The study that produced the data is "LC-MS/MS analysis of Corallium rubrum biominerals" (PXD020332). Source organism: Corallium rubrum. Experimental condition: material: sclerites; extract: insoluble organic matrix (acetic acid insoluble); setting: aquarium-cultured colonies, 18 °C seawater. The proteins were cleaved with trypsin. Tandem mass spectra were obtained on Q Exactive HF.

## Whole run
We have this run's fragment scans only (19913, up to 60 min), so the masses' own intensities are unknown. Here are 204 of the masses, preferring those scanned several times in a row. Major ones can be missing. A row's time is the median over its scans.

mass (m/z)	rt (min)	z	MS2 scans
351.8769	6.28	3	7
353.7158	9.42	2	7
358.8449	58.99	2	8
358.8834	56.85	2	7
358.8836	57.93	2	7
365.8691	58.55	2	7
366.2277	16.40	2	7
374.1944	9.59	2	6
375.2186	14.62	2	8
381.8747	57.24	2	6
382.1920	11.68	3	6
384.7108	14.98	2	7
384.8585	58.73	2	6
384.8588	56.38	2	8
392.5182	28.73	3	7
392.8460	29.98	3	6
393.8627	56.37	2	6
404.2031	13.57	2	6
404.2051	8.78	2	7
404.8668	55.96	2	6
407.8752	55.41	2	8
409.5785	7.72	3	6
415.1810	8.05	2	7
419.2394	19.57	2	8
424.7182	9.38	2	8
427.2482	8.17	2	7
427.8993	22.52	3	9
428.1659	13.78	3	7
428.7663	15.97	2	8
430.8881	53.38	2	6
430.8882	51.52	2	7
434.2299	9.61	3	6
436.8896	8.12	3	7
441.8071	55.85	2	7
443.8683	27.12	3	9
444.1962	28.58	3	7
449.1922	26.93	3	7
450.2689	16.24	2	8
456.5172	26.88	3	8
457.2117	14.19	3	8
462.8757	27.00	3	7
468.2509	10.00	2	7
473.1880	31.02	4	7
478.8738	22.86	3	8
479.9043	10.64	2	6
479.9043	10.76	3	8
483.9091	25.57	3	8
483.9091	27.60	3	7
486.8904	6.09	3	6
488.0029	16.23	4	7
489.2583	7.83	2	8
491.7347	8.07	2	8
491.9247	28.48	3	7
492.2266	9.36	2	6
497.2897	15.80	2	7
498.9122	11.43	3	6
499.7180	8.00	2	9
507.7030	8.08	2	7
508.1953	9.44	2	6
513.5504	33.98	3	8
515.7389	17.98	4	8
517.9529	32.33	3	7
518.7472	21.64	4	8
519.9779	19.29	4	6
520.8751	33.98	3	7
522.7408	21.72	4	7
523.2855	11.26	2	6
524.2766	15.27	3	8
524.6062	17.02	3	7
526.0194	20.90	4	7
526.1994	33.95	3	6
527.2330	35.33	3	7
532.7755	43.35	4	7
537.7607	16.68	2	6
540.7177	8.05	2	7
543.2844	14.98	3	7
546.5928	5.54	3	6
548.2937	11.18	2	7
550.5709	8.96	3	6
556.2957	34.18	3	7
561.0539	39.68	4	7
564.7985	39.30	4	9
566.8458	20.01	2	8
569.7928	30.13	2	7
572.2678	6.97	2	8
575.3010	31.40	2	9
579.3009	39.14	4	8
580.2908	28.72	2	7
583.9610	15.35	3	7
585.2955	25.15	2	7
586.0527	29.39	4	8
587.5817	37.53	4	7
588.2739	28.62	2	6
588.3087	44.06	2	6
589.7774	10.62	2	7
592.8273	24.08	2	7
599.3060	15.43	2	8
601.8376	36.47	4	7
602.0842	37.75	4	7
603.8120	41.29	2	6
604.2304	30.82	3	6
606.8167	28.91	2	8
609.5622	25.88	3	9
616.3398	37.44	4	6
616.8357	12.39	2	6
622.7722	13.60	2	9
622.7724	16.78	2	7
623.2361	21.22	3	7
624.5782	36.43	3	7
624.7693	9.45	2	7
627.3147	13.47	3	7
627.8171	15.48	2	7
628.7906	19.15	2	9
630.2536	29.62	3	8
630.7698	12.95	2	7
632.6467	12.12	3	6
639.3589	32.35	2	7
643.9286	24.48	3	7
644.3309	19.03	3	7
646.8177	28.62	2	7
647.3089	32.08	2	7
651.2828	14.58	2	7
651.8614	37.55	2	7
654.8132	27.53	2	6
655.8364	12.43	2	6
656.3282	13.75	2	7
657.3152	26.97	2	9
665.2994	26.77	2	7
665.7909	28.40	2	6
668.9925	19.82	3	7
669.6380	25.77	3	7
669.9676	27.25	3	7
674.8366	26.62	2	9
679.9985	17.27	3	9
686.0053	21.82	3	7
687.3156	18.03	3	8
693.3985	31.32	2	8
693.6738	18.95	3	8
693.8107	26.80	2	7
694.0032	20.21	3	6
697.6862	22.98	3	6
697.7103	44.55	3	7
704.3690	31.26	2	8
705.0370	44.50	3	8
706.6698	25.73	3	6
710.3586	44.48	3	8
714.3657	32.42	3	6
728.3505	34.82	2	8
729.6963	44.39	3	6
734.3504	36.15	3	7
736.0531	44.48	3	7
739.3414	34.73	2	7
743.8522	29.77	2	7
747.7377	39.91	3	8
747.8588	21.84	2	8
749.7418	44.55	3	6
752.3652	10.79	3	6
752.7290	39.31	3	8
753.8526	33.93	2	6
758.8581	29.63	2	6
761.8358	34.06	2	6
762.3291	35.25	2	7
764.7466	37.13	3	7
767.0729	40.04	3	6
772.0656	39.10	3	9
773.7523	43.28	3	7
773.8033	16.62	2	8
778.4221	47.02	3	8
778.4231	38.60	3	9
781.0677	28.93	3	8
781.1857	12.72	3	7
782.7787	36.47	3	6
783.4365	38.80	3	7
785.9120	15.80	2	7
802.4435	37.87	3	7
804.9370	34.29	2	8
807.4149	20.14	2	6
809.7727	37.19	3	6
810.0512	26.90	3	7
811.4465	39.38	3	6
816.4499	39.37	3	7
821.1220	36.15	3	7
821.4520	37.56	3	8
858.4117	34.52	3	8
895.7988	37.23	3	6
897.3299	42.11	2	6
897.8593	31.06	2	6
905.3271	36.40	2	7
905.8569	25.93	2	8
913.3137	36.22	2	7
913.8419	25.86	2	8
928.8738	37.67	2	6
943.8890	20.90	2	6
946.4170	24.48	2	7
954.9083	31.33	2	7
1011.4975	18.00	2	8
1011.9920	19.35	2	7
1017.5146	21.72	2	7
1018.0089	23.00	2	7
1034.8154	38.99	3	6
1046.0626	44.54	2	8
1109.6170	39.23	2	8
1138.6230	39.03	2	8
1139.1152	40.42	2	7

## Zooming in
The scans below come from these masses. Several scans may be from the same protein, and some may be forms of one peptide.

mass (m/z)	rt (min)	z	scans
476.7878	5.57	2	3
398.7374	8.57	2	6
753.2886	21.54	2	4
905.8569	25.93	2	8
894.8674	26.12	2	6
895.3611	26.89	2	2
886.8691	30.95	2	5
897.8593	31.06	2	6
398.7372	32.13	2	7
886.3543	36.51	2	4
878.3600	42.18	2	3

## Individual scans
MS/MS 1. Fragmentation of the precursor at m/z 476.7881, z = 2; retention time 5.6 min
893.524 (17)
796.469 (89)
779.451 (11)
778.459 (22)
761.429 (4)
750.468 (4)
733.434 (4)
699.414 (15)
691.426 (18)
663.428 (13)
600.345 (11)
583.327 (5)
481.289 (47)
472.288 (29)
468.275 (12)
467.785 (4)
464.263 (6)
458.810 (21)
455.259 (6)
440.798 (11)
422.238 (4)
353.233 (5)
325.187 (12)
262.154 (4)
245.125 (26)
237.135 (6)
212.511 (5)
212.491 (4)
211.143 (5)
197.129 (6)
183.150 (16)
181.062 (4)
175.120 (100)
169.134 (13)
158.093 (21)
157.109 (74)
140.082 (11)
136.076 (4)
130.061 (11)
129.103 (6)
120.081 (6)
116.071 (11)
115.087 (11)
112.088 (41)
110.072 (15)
Proposed sequence: RPVQPISR
Assignment confidence: confident, 99%
Labelled peaks: y1 at 175.120, y2 at 262.154, y4 at 472.288, y5 at 600.345, y6 at 699.414, y7 at 796.469, b3 at 353.233, b4 at 481.289, b6 at 691.426, b7 at 778.459, y1-H2O at 157.109, y1-NH3 at 158.093, y2-NH3 at 245.125, y4-NH3 at 455.259, y5-NH3 at 583.327, y7-NH3 at 779.451, b2-NH3 at 237.135, b4-NH3 at 464.263, b7-NH3 at 761.429, a6 at 663.428, a7 at 750.468, p-H2O++ at 467.785, p-NH3++ at 468.275, PV-CO internal at 169.134, PI-CO internal at 183.150, PV internal at 197.129, PI internal at 211.143, PVQ internal at 325.187, PVQP internal at 422.238, R-NH3 immonium at 112.088

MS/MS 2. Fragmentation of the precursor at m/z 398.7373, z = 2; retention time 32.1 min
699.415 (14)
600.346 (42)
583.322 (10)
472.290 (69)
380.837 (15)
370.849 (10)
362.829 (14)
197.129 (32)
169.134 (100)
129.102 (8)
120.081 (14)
Against scan 1, this peptide measures about 156.10 Da lighter. Recurring here: that scan's y4, y5 and y6. Moved by the same mass: that scan's b3 to 197.129 (b2 here).
Proposed sequence: PVQPISR
Assignment confidence: confident, 98%
Labelled peaks: y4 at 472.290, y5 at 600.346, y6 at 699.415, b2 at 197.129, y5-NH3 at 583.322, a2 at 169.134

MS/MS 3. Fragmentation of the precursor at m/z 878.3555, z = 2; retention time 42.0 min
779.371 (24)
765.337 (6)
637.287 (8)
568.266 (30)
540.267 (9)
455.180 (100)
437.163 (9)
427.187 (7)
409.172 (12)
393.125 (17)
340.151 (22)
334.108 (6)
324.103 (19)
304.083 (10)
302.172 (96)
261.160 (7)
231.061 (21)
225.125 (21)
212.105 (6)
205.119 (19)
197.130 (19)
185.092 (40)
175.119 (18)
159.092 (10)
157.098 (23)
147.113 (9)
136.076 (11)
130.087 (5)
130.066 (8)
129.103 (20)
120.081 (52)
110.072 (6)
Proposed sequence: (pyro)-QLDDLC(cam)YC(cam)MTGNPSV
Assignment confidence: probable, 90%
Labelled peaks: y2 at 205.119, y3 at 302.172, b2 at 225.125, b3 at 340.151, b4 at 455.180, b5 at 568.266, b4-H2O at 437.163, a2 at 197.130, a4 at 427.187, a5 at 540.267, PS-CO internal at 157.098, PS internal at 185.092, NP internal at 212.105, DD internal at 231.061, C(cam)Y internal at 324.103, C(cam)MT internal at 393.125, Y immonium at 136.076

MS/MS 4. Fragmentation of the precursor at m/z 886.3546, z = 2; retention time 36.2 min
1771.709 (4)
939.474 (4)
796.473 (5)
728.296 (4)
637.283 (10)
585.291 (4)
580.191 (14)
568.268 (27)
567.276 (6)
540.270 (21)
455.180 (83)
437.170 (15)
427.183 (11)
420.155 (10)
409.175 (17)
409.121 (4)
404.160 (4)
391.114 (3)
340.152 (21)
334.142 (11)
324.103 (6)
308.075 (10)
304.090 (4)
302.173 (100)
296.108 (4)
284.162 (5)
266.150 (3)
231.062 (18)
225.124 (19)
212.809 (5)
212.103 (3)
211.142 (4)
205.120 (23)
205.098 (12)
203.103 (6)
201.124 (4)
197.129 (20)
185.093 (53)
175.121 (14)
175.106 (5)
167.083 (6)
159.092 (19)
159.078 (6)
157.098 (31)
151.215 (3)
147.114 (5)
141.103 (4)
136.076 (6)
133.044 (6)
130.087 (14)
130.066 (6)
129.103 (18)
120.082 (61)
Against scan 3, this peptide measures about 16.00 Da heavier. Shared peaks include that scan's b2, b3, b4, b5, y2 and y3.
Proposed sequence: (pyro)-QLDDLC(cam)YC(cam)M(ox)TGNPSV
Assignment confidence: confident, 99%
Labelled peaks: y2 at 205.120, y3 at 302.173, b2 at 225.124, b3 at 340.152, b4 at 455.180, b5 at 568.268, b6 at 728.296, y3-H2O at 284.162, b4-H2O at 437.170, a2 at 197.129, a4 at 427.183, a5 at 540.270, p at 1771.709, PS-CO internal at 157.098, TG internal at 159.078, PS-H2O internal at 167.083, PS internal at 185.093, NP internal at 212.103, DD internal at 231.062, C(cam)Y-CO internal at 296.108, C(cam)M(ox) internal at 308.075, C(cam)Y internal at 324.103, C(cam)M(ox)T-H2O internal at 391.114, C(cam)M(ox)T internal at 409.121, M(ox)TGN internal at 420.155, C(cam) immonium at 133.044, Y immonium at 136.076

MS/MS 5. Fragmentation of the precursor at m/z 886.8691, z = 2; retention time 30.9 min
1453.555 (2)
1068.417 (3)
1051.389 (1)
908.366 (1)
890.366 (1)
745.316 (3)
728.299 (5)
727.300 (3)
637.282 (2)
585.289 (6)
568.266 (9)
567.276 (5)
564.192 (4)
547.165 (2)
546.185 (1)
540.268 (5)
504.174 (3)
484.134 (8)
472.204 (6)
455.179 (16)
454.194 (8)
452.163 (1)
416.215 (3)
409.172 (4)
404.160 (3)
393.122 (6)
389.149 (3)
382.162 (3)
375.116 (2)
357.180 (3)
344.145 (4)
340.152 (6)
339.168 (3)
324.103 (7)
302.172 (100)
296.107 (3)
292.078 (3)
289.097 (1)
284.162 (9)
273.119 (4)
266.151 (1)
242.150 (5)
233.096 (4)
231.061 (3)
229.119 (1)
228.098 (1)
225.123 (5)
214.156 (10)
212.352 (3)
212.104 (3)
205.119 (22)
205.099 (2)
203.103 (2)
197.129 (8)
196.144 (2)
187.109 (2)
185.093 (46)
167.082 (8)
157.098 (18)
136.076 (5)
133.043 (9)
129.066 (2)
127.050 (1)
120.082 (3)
Against scan 3, this peptide measures about 17.03 Da heavier. The peaks in common include scan 3's y2 and y3. Shifted by that mass: that scan's b2 to 242.150, b3 to 357.180, b4 to 472.204, b5 to 585.289.
Proposed sequence: QLDDLC(cam)YC(cam)MTGNPSV
Assignment confidence: confident, 99%
Labelled peaks: y2 at 205.119, y3 at 302.172, y4 at 416.215, b2 at 242.150, b3 at 357.180, b4 at 472.204, b5 at 585.289, b6 at 745.316, b8 at 1068.417, y2-H2O at 187.109, y3-H2O at 284.162, b2-NH3 at 225.123, b3-H2O at 339.168, b3-NH3 at 340.152, b4-H2O at 454.194, b4-NH3 at 455.179, b5-H2O at 567.276, b5-NH3 at 568.266, b6-H2O at 727.300, b6-NH3 at 728.299, b7-H2O at 890.366, b8-NH3 at 1051.389, b12-H2O at 1453.555, a2 at 214.156, PS-CO internal at 157.098, PS-H2O internal at 167.082, PS internal at 185.093, MT-CO internal at 205.099, NP internal at 212.104, LD internal at 229.119, DD internal at 231.061, MT internal at 233.096, TGN internal at 273.119, C(cam)M internal at 292.078, C(cam)Y-CO internal at 296.107, C(cam)Y internal at 324.103, LDD internal at 344.145, DLC(cam) internal at 389.149, MTGN internal at 404.160, C(cam)YC(cam) internal at 484.134, DDLC(cam) internal at 504.174, C(cam) immonium at 133.043, Y immonium at 136.076

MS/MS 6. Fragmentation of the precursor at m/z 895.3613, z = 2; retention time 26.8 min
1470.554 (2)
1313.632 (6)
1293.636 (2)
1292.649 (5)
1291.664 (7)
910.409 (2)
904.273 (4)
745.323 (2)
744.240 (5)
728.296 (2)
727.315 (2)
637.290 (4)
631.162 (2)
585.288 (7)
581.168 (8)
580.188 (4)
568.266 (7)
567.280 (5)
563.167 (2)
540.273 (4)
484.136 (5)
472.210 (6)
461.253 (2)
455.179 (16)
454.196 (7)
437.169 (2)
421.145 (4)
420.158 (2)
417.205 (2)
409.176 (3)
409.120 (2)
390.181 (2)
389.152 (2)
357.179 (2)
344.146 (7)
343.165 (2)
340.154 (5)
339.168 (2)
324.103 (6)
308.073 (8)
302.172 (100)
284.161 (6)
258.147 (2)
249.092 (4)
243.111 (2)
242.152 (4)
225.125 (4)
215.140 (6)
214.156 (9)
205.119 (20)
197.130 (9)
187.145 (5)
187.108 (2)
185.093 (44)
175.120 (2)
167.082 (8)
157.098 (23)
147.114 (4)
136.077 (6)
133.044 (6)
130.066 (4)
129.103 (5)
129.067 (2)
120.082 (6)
Compared with scan 5, this peptide measures about 16.98 Da heavier. Recurring here: that scan's b2, b3, b4, b5, b6, y2 and y3.
Proposed sequence: QLDDLC(cam)YC(cam)M(ox)TGN(deam)PSV
Assignment confidence: probable, 90%
Runners-up: QLDDLC(cam)YC(cam)M(ox)TGNPSV selected as M+1 (unlikely, 5%)
The 1 Da shift has two readings: isotope or deamidation.
Labelled peaks (best match): y2 at 205.119, y3 at 302.172, y4 at 417.205, b2 at 242.152, b3 at 357.179, b4 at 472.210, b5 at 585.288, b6 at 745.323, y2-H2O at 187.108, y3-H2O at 284.161, b2-NH3 at 225.125, b3-H2O at 339.168, b3-NH3 at 340.154, b4-H2O at 454.196, b4-NH3 at 455.179, b5-H2O at 567.280, b5-NH3 at 568.266, b6-H2O at 727.315, b6-NH3 at 728.296, b12-H2O at 1470.554, a2 at 214.156, PS-CO internal at 157.098, PS-H2O internal at 167.082, PS internal at 185.093, M(ox)T internal at 249.092, C(cam)M(ox) internal at 308.073, C(cam)Y internal at 324.103, LDD internal at 344.146, DLC(cam) internal at 389.152, C(cam)M(ox)T internal at 409.120, C(cam)YC(cam) internal at 484.136, C(cam) immonium at 133.044, Y immonium at 136.077

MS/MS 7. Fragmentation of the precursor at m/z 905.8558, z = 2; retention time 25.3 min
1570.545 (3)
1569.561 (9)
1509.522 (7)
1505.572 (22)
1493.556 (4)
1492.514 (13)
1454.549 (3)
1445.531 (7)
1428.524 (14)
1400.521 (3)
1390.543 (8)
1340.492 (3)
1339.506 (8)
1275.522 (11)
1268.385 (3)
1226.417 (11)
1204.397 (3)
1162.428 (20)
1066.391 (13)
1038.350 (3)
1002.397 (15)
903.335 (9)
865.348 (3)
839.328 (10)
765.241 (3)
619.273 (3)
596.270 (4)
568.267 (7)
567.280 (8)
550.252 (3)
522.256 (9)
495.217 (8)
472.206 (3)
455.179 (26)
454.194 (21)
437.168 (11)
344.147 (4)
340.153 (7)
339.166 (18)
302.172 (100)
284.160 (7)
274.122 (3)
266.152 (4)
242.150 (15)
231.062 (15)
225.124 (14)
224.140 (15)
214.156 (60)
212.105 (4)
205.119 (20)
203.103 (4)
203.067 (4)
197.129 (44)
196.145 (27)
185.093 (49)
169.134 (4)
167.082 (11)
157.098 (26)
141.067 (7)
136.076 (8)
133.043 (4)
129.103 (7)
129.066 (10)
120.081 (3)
Proposed sequence: unassigned

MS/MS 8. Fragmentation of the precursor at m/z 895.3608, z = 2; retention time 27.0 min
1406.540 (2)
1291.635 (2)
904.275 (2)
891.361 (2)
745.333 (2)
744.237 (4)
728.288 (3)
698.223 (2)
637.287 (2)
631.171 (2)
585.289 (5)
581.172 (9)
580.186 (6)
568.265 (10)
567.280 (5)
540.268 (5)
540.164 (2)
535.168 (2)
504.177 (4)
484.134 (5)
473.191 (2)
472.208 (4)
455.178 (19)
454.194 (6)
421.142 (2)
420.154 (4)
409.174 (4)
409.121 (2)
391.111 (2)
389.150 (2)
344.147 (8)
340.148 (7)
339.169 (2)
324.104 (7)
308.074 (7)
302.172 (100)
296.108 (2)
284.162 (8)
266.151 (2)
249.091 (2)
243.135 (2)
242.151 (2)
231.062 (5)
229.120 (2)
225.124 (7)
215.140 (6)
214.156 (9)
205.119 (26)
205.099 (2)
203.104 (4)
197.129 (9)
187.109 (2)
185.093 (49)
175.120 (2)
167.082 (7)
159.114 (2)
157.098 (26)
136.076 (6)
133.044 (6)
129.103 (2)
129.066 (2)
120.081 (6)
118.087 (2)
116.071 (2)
Same precursor as scan 6 and at about the same time. Recurring here: that scan's b2, b4, b5, y2 and y3.
Proposed sequence: QLDDLC(cam)YC(cam)M(ox)TGN(deam)PSV
Assignment confidence: likely, 80%
Runners-up: QLDDLC(cam)YC(cam)M(ox)TGNPSV selected as M+1 (unlikely, 15%)
The 1 Da shift has two readings: isotope or deamidation.
Labelled peaks (best match): y1 at 118.087, y2 at 205.119, y3 at 302.172, b2 at 242.151, b4 at 472.208, b5 at 585.289, y2-H2O at 187.109, y3-H2O at 284.162, b2-NH3 at 225.124, b3-H2O at 339.169, b3-NH3 at 340.148, b4-H2O at 454.194, b4-NH3 at 455.178, b5-H2O at 567.280, b5-NH3 at 568.265, b6-NH3 at 728.288, b7-NH3 at 891.361, a2 at 214.156, PS-CO internal at 157.098, PS-H2O internal at 167.082, PS internal at 185.093, LD internal at 229.120, DD internal at 231.062, M(ox)T internal at 249.091, C(cam)Y-CO internal at 296.108, C(cam)M(ox) internal at 308.074, C(cam)Y internal at 324.104, LDD internal at 344.147, DLC(cam) internal at 389.150, C(cam)M(ox)T-H2O internal at 391.111, C(cam)M(ox)T internal at 409.121, M(ox)TGN(deam) internal at 421.142, C(cam)YC(cam) internal at 484.134, DDLC(cam) internal at 504.177, C(cam)YC(cam)M(ox) internal at 631.171, C(cam) immonium at 133.044, Y immonium at 136.076

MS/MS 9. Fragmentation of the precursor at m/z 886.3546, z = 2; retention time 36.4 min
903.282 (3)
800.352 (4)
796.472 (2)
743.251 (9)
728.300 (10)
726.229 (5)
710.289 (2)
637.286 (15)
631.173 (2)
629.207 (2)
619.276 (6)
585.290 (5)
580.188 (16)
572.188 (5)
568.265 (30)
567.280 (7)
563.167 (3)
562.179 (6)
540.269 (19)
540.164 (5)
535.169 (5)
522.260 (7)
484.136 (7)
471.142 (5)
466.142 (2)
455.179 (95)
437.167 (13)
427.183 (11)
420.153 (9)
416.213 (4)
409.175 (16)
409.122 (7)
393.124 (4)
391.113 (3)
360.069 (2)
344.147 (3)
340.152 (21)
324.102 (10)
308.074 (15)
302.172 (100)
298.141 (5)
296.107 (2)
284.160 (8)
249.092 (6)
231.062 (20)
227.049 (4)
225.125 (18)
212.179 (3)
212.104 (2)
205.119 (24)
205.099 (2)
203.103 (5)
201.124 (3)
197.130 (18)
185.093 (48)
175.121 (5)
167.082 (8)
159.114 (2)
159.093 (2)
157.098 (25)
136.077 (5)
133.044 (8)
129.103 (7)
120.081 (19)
The same precursor as scan 4 and at about the same time. Shared peaks include that scan's b2, b3, b4, b5, b6, y2 and y3.
Proposed sequence: (pyro)-QLDDLC(cam)YC(cam)M(ox)TGNPSV
Assignment confidence: confident, 99%
Labelled peaks: y2 at 205.119, y3 at 302.172, y4 at 416.213, b2 at 225.125, b3 at 340.152, b4 at 455.179, b5 at 568.265, b6 at 728.300, y3-H2O at 284.160, b4-H2O at 437.167, b6-H2O at 710.289, a2 at 197.130, a4 at 427.183, a5 at 540.269, PS-CO internal at 157.098, PS-H2O internal at 167.082, PS internal at 185.093, NP internal at 212.104, DD internal at 231.062, M(ox)T internal at 249.092, C(cam)Y-CO internal at 296.107, C(cam)M(ox) internal at 308.074, C(cam)Y internal at 324.102, LDD internal at 344.147, C(cam)M(ox)T-H2O internal at 391.113, C(cam)M(ox)T internal at 409.122, M(ox)TGN internal at 420.153, C(cam)M(ox)TG internal at 466.142, YC(cam)M(ox) internal at 471.142, C(cam)YC(cam) internal at 484.136, YC(cam)M(ox)T internal at 572.188, C(cam)YC(cam)M(ox) internal at 631.173, C(cam) immonium at 133.044, Y immonium at 136.077

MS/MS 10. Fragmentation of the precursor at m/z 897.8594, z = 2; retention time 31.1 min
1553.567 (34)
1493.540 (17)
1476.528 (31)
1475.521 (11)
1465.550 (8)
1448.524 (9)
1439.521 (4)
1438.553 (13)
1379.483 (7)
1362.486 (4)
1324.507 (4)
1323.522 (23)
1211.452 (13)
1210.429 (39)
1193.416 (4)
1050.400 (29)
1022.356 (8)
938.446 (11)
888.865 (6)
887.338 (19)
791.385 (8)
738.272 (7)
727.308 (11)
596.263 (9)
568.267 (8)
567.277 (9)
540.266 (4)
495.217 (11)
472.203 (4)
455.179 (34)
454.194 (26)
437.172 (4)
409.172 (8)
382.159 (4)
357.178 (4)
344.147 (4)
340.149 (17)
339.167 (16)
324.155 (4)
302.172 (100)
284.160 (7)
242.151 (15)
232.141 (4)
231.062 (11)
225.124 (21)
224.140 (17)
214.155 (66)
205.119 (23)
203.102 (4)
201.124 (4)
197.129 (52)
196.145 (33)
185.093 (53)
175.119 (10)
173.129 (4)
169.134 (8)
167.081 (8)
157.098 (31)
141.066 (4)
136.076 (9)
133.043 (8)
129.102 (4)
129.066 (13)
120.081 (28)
Proposed sequence: none found

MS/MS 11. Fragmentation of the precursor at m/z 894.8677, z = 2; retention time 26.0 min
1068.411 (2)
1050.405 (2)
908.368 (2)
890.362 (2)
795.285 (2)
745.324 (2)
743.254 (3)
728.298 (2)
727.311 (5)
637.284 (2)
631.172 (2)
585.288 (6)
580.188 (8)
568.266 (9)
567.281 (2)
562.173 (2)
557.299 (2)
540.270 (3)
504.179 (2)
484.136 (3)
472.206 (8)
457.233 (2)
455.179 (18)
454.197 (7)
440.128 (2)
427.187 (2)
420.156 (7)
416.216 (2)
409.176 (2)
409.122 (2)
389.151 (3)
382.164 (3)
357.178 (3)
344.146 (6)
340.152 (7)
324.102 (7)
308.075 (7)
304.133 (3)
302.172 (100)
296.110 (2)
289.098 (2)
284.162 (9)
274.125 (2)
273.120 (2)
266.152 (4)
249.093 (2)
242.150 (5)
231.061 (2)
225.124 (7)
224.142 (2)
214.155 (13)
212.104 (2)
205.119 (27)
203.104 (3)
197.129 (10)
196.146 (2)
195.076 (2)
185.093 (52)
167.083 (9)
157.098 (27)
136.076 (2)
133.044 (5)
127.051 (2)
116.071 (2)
Compared with scan 6, this peptide measures about 0.99 Da lighter. Shared peaks include scan 6's b2, b3, b4, b5, b6, y2 and y3. Shifted by that mass: scan 6's y4 to 416.216.
Proposed sequence: QLDDLC(cam)YC(cam)M(ox)TGNPSV
Assignment confidence: confident, 99%
Labelled peaks: y2 at 205.119, y3 at 302.172, y4 at 416.216, b2 at 242.150, b3 at 357.178, b4 at 472.206, b5 at 585.288, b6 at 745.324, b8 at 1068.411, y3-H2O at 284.162, b2-H2O at 224.142, b2-NH3 at 225.124, b3-NH3 at 340.152, b4-H2O at 454.197, b4-NH3 at 455.179, b5-H2O at 567.281, b5-NH3 at 568.266, b6-H2O at 727.311, b6-NH3 at 728.298, b8-H2O at 1050.405, a2 at 214.155, a5 at 557.299, PS-CO internal at 157.098, PS-H2O internal at 167.083, PS internal at 185.093, NP internal at 212.104, DD internal at 231.061, M(ox)T internal at 249.093, TGN internal at 273.120, LC(cam) internal at 274.125, C(cam)Y-CO internal at 296.110, C(cam)M(ox) internal at 308.075, C(cam)Y internal at 324.102, LDD internal at 344.146, DLC(cam) internal at 389.151, C(cam)M(ox)T internal at 409.122, M(ox)TGN internal at 420.156, LDDL internal at 457.233, C(cam)YC(cam) internal at 484.136, DDLC(cam) internal at 504.179, C(cam)YC(cam)M(ox) internal at 631.172, C(cam) immonium at 133.044, Y immonium at 136.076

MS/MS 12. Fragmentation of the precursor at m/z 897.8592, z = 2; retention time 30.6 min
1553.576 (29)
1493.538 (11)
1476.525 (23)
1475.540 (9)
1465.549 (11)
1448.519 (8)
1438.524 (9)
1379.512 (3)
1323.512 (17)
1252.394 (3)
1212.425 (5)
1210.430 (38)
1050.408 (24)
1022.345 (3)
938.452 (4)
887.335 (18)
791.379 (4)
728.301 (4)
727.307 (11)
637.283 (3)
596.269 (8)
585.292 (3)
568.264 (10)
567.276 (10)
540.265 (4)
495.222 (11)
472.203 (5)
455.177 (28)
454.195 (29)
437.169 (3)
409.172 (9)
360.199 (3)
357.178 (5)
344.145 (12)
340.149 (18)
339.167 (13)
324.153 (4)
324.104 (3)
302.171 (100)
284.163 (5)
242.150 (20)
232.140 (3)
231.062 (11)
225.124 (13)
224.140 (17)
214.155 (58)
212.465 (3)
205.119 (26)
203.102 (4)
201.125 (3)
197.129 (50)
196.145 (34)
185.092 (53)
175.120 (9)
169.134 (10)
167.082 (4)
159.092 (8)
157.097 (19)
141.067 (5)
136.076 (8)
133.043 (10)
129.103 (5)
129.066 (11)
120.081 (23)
Proposed sequence: none found

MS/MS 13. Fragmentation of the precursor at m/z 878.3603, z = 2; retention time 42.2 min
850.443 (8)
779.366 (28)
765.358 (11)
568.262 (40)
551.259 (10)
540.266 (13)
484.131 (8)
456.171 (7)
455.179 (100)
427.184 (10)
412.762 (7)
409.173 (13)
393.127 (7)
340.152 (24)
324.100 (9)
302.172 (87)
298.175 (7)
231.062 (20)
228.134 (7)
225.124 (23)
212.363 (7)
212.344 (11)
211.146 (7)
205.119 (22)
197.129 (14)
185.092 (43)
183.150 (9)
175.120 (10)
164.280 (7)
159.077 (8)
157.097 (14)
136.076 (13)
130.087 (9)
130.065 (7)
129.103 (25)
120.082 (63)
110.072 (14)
Same precursor as scan 3 and at about the same time. Shared peaks include that scan's b2, b3, b4, b5, y2 and y3.
Proposed sequence: (pyro)-QLDDLC(cam)YC(cam)MTGNPSV
Assignment confidence: probable, 90%
Labelled peaks: y2 at 205.119, y3 at 302.172, b2 at 225.124, b3 at 340.152, b4 at 455.179, b5 at 568.262, a2 at 197.129, a4 at 427.184, a5 at 540.266, PS-CO internal at 157.097, TG internal at 159.077, PS internal at 185.092, DD internal at 231.062, C(cam)Y internal at 324.100, C(cam)MT internal at 393.127, C(cam)YC(cam) internal at 484.131, Y immonium at 136.076

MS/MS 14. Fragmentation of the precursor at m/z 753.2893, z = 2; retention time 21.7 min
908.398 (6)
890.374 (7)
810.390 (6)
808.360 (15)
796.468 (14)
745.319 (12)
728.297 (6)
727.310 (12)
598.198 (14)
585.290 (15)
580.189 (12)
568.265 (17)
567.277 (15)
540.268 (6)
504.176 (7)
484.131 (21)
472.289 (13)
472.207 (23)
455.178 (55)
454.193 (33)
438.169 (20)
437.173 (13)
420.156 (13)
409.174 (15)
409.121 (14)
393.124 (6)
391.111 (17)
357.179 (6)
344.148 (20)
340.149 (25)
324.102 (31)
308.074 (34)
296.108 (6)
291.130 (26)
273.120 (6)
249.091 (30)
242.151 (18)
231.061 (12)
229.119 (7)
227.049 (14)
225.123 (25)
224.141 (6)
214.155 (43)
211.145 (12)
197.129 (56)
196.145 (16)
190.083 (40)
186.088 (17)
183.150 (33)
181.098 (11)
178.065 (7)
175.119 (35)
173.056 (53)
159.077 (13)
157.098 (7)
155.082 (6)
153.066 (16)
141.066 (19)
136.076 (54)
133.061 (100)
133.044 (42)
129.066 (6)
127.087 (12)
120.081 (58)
Against scan 11, this peptide measures about 283.16 Da lighter. Recurring here: that scan's b2, b3, b4, b5 and b6. Moved by the same mass: that scan's y4 to 133.061 (y1 here).
Proposed sequence: QLDDLC(cam)YC(cam)M(ox)TGN
Assignment confidence: confident, 99%
Labelled peaks: y1 at 133.061, y2 at 190.083, y3 at 291.130, y4 at 438.169, y5 at 598.198, b2 at 242.151, b3 at 357.179, b4 at 472.207, b5 at 585.290, b6 at 745.319, y2-NH3 at 173.056, y3-H2O at 273.120, y4-H2O at 420.156, y5-H2O at 580.189, b2-H2O at 224.141, b2-NH3 at 225.123, b3-NH3 at 340.149, b4-H2O at 454.193, b4-NH3 at 455.178, b5-H2O at 567.277, b5-NH3 at 568.265, b6-H2O at 727.310, b6-NH3 at 728.297, b7-H2O at 890.374, a2 at 214.155, TG-H2O internal at 141.066, TG internal at 159.077, LD internal at 229.119, DD internal at 231.061, M(ox)T internal at 249.091, C(cam)Y-CO internal at 296.108, C(cam)M(ox) internal at 308.074, C(cam)Y internal at 324.102, LDD internal at 344.148, C(cam)M(ox)T-H2O internal at 391.111, C(cam)M(ox)T internal at 409.121, C(cam)YC(cam) internal at 484.131, DDLC(cam) internal at 504.176, C(cam) immonium at 133.044, Y immonium at 136.076

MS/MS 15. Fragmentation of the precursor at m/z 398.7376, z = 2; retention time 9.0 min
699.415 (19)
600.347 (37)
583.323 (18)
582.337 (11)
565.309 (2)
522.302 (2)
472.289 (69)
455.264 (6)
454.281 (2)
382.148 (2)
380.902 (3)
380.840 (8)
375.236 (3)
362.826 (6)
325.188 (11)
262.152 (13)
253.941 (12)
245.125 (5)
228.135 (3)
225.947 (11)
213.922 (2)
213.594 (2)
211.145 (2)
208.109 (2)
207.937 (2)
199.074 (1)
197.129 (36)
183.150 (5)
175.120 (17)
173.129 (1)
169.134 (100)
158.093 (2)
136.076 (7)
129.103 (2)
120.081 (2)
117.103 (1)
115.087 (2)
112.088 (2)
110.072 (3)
Same precursor as scan 2, but 23 min earlier. The peaks in common include scan 2's b2, y4, y5 and y6.
Proposed sequence: PVQPISR
Assignment confidence: confident, 99%
Labelled peaks: y1 at 175.120, y2 at 262.152, y3 at 375.236, y4 at 472.289, y5 at 600.347, y6 at 699.415, b2 at 197.129, b3 at 325.188, y1-NH3 at 158.093, y2-NH3 at 245.125, y4-H2O at 454.281, y4-NH3 at 455.264, y4-NH3++ at 228.135, y5-H2O at 582.337, y5-NH3 at 583.323, a2 at 169.134, PI-CO internal at 183.150, PI internal at 211.145, R-NH3 immonium at 112.088

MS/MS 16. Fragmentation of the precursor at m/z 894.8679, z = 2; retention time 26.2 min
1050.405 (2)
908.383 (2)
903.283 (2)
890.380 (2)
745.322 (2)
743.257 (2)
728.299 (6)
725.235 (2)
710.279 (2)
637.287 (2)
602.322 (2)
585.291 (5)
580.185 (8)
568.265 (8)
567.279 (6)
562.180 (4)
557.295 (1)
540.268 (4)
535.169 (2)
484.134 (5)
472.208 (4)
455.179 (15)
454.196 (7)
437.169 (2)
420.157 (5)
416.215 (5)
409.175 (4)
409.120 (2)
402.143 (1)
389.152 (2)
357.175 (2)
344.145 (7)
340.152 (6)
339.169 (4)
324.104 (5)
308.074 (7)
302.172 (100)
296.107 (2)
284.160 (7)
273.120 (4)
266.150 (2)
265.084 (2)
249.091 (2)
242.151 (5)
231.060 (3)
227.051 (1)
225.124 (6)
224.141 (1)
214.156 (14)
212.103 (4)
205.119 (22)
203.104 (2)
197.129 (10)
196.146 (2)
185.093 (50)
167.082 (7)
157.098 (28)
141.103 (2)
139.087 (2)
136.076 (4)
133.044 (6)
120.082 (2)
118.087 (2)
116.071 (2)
The same precursor as scan 11 and at about the same time. Shared peaks include scan 11's b2, b3, b4, b5, b6, y2, y3 and y4.
Proposed sequence: QLDDLC(cam)YC(cam)M(ox)TGNPSV
Assignment confidence: confident, 99%
Labelled peaks: y1 at 118.087, y2 at 205.119, y3 at 302.172, y4 at 416.215, b2 at 242.151, b3 at 357.175, b4 at 472.208, b5 at 585.291, b6 at 745.322, b7 at 908.383, y3-H2O at 284.160, b2-H2O at 224.141, b2-NH3 at 225.124, b3-H2O at 339.169, b3-NH3 at 340.152, b4-H2O at 454.196, b4-NH3 at 455.179, b5-H2O at 567.279, b5-NH3 at 568.265, b6-NH3 at 728.299, b7-H2O at 890.380, b8-H2O at 1050.405, a2 at 214.156, a5 at 557.295, PS-CO internal at 157.098, PS-H2O internal at 167.082, PS internal at 185.093, NP internal at 212.103, DD internal at 231.060, M(ox)T internal at 249.091, TGN internal at 273.120, C(cam)Y-CO internal at 296.107, C(cam)M(ox) internal at 308.074, C(cam)Y internal at 324.104, LDD internal at 344.145, DLC(cam) internal at 389.152, C(cam)M(ox)T internal at 409.120, M(ox)TGN internal at 420.157, C(cam)YC(cam) internal at 484.134, C(cam) immonium at 133.044, Y immonium at 136.076

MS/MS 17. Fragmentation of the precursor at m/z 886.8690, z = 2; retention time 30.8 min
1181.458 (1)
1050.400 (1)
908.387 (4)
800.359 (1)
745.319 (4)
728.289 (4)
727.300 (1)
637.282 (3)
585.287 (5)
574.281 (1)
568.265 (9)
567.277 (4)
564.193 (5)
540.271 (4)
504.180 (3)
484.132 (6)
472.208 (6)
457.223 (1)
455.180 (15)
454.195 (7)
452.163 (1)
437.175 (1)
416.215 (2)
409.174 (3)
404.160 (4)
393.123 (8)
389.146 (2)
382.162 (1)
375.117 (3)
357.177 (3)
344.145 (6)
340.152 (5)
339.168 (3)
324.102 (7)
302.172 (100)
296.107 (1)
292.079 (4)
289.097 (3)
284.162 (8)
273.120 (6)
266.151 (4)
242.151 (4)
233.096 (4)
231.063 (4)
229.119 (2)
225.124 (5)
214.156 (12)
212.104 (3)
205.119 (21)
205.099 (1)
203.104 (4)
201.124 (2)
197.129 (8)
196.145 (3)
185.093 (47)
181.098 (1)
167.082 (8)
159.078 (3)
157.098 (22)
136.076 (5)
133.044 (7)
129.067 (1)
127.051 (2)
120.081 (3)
Same precursor as scan 5 and at about the same time. The peaks in common include scan 5's b2, b3, b4, b5, b6, y2, y3 and y4.
Proposed sequence: QLDDLC(cam)YC(cam)MTGNPSV
Assignment confidence: confident, 99%
Labelled peaks: y2 at 205.119, y3 at 302.172, y4 at 416.215, y6 at 574.281, b2 at 242.151, b3 at 357.177, b4 at 472.208, b5 at 585.287, b6 at 745.319, b7 at 908.387, y3-H2O at 284.162, b2-NH3 at 225.124, b3-H2O at 339.168, b3-NH3 at 340.152, b4-H2O at 454.195, b4-NH3 at 455.180, b5-H2O at 567.277, b5-NH3 at 568.265, b6-NH3 at 728.289, b8-H2O at 1050.400, b9-H2O at 1181.458, a2 at 214.156, PS-CO internal at 157.098, TG internal at 159.078, PS-H2O internal at 167.082, PS internal at 185.093, LD-CO internal at 201.124, NP internal at 212.104, LD internal at 229.119, DD internal at 231.063, MT internal at 233.096, TGN internal at 273.120, C(cam)M internal at 292.079, C(cam)Y-CO internal at 296.107, C(cam)Y internal at 324.102, LDD internal at 344.145, MTGN internal at 404.160, C(cam)YC(cam) internal at 484.132, DDLC(cam) internal at 504.180, C(cam) immonium at 133.044, Y immonium at 136.076

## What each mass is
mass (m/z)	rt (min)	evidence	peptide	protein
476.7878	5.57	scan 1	RPVQPISR	Scleritin (I1VRM5)
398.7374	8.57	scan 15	PVQPISR	Scleritin (I1VRM5)
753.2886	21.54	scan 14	QLDDLC(cam)YC(cam)M(ox)TGN	Scleritin (I1VRM5)
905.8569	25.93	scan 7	unassigned	-
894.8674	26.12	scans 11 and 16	QLDDLC(cam)YC(cam)M(ox)TGNPSV	Scleritin (I1VRM5)
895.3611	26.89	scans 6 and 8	QLDDLC(cam)YC(cam)M(ox)TGN(deam)PSV	Scleritin (I1VRM5)
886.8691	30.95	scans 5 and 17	QLDDLC(cam)YC(cam)MTGNPSV	Scleritin (I1VRM5)
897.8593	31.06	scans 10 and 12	unassigned	-
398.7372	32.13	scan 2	PVQPISR	Scleritin (I1VRM5)
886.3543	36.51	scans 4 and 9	(pyro)-QLDDLC(cam)YC(cam)M(ox)TGNPSV	Scleritin (I1VRM5)
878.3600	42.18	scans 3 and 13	(pyro)-QLDDLC(cam)YC(cam)MTGNPSV	Scleritin (I1VRM5)

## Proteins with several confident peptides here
- Scans 1, 2, 3, 4, 5, 6, 8, 9, 11, 13, 14, 15, 16 and 17: 4 peptides of Scleritin (I1VRM5, Corallium rubrum). These scans cover residues 133-155 of its 155 residues.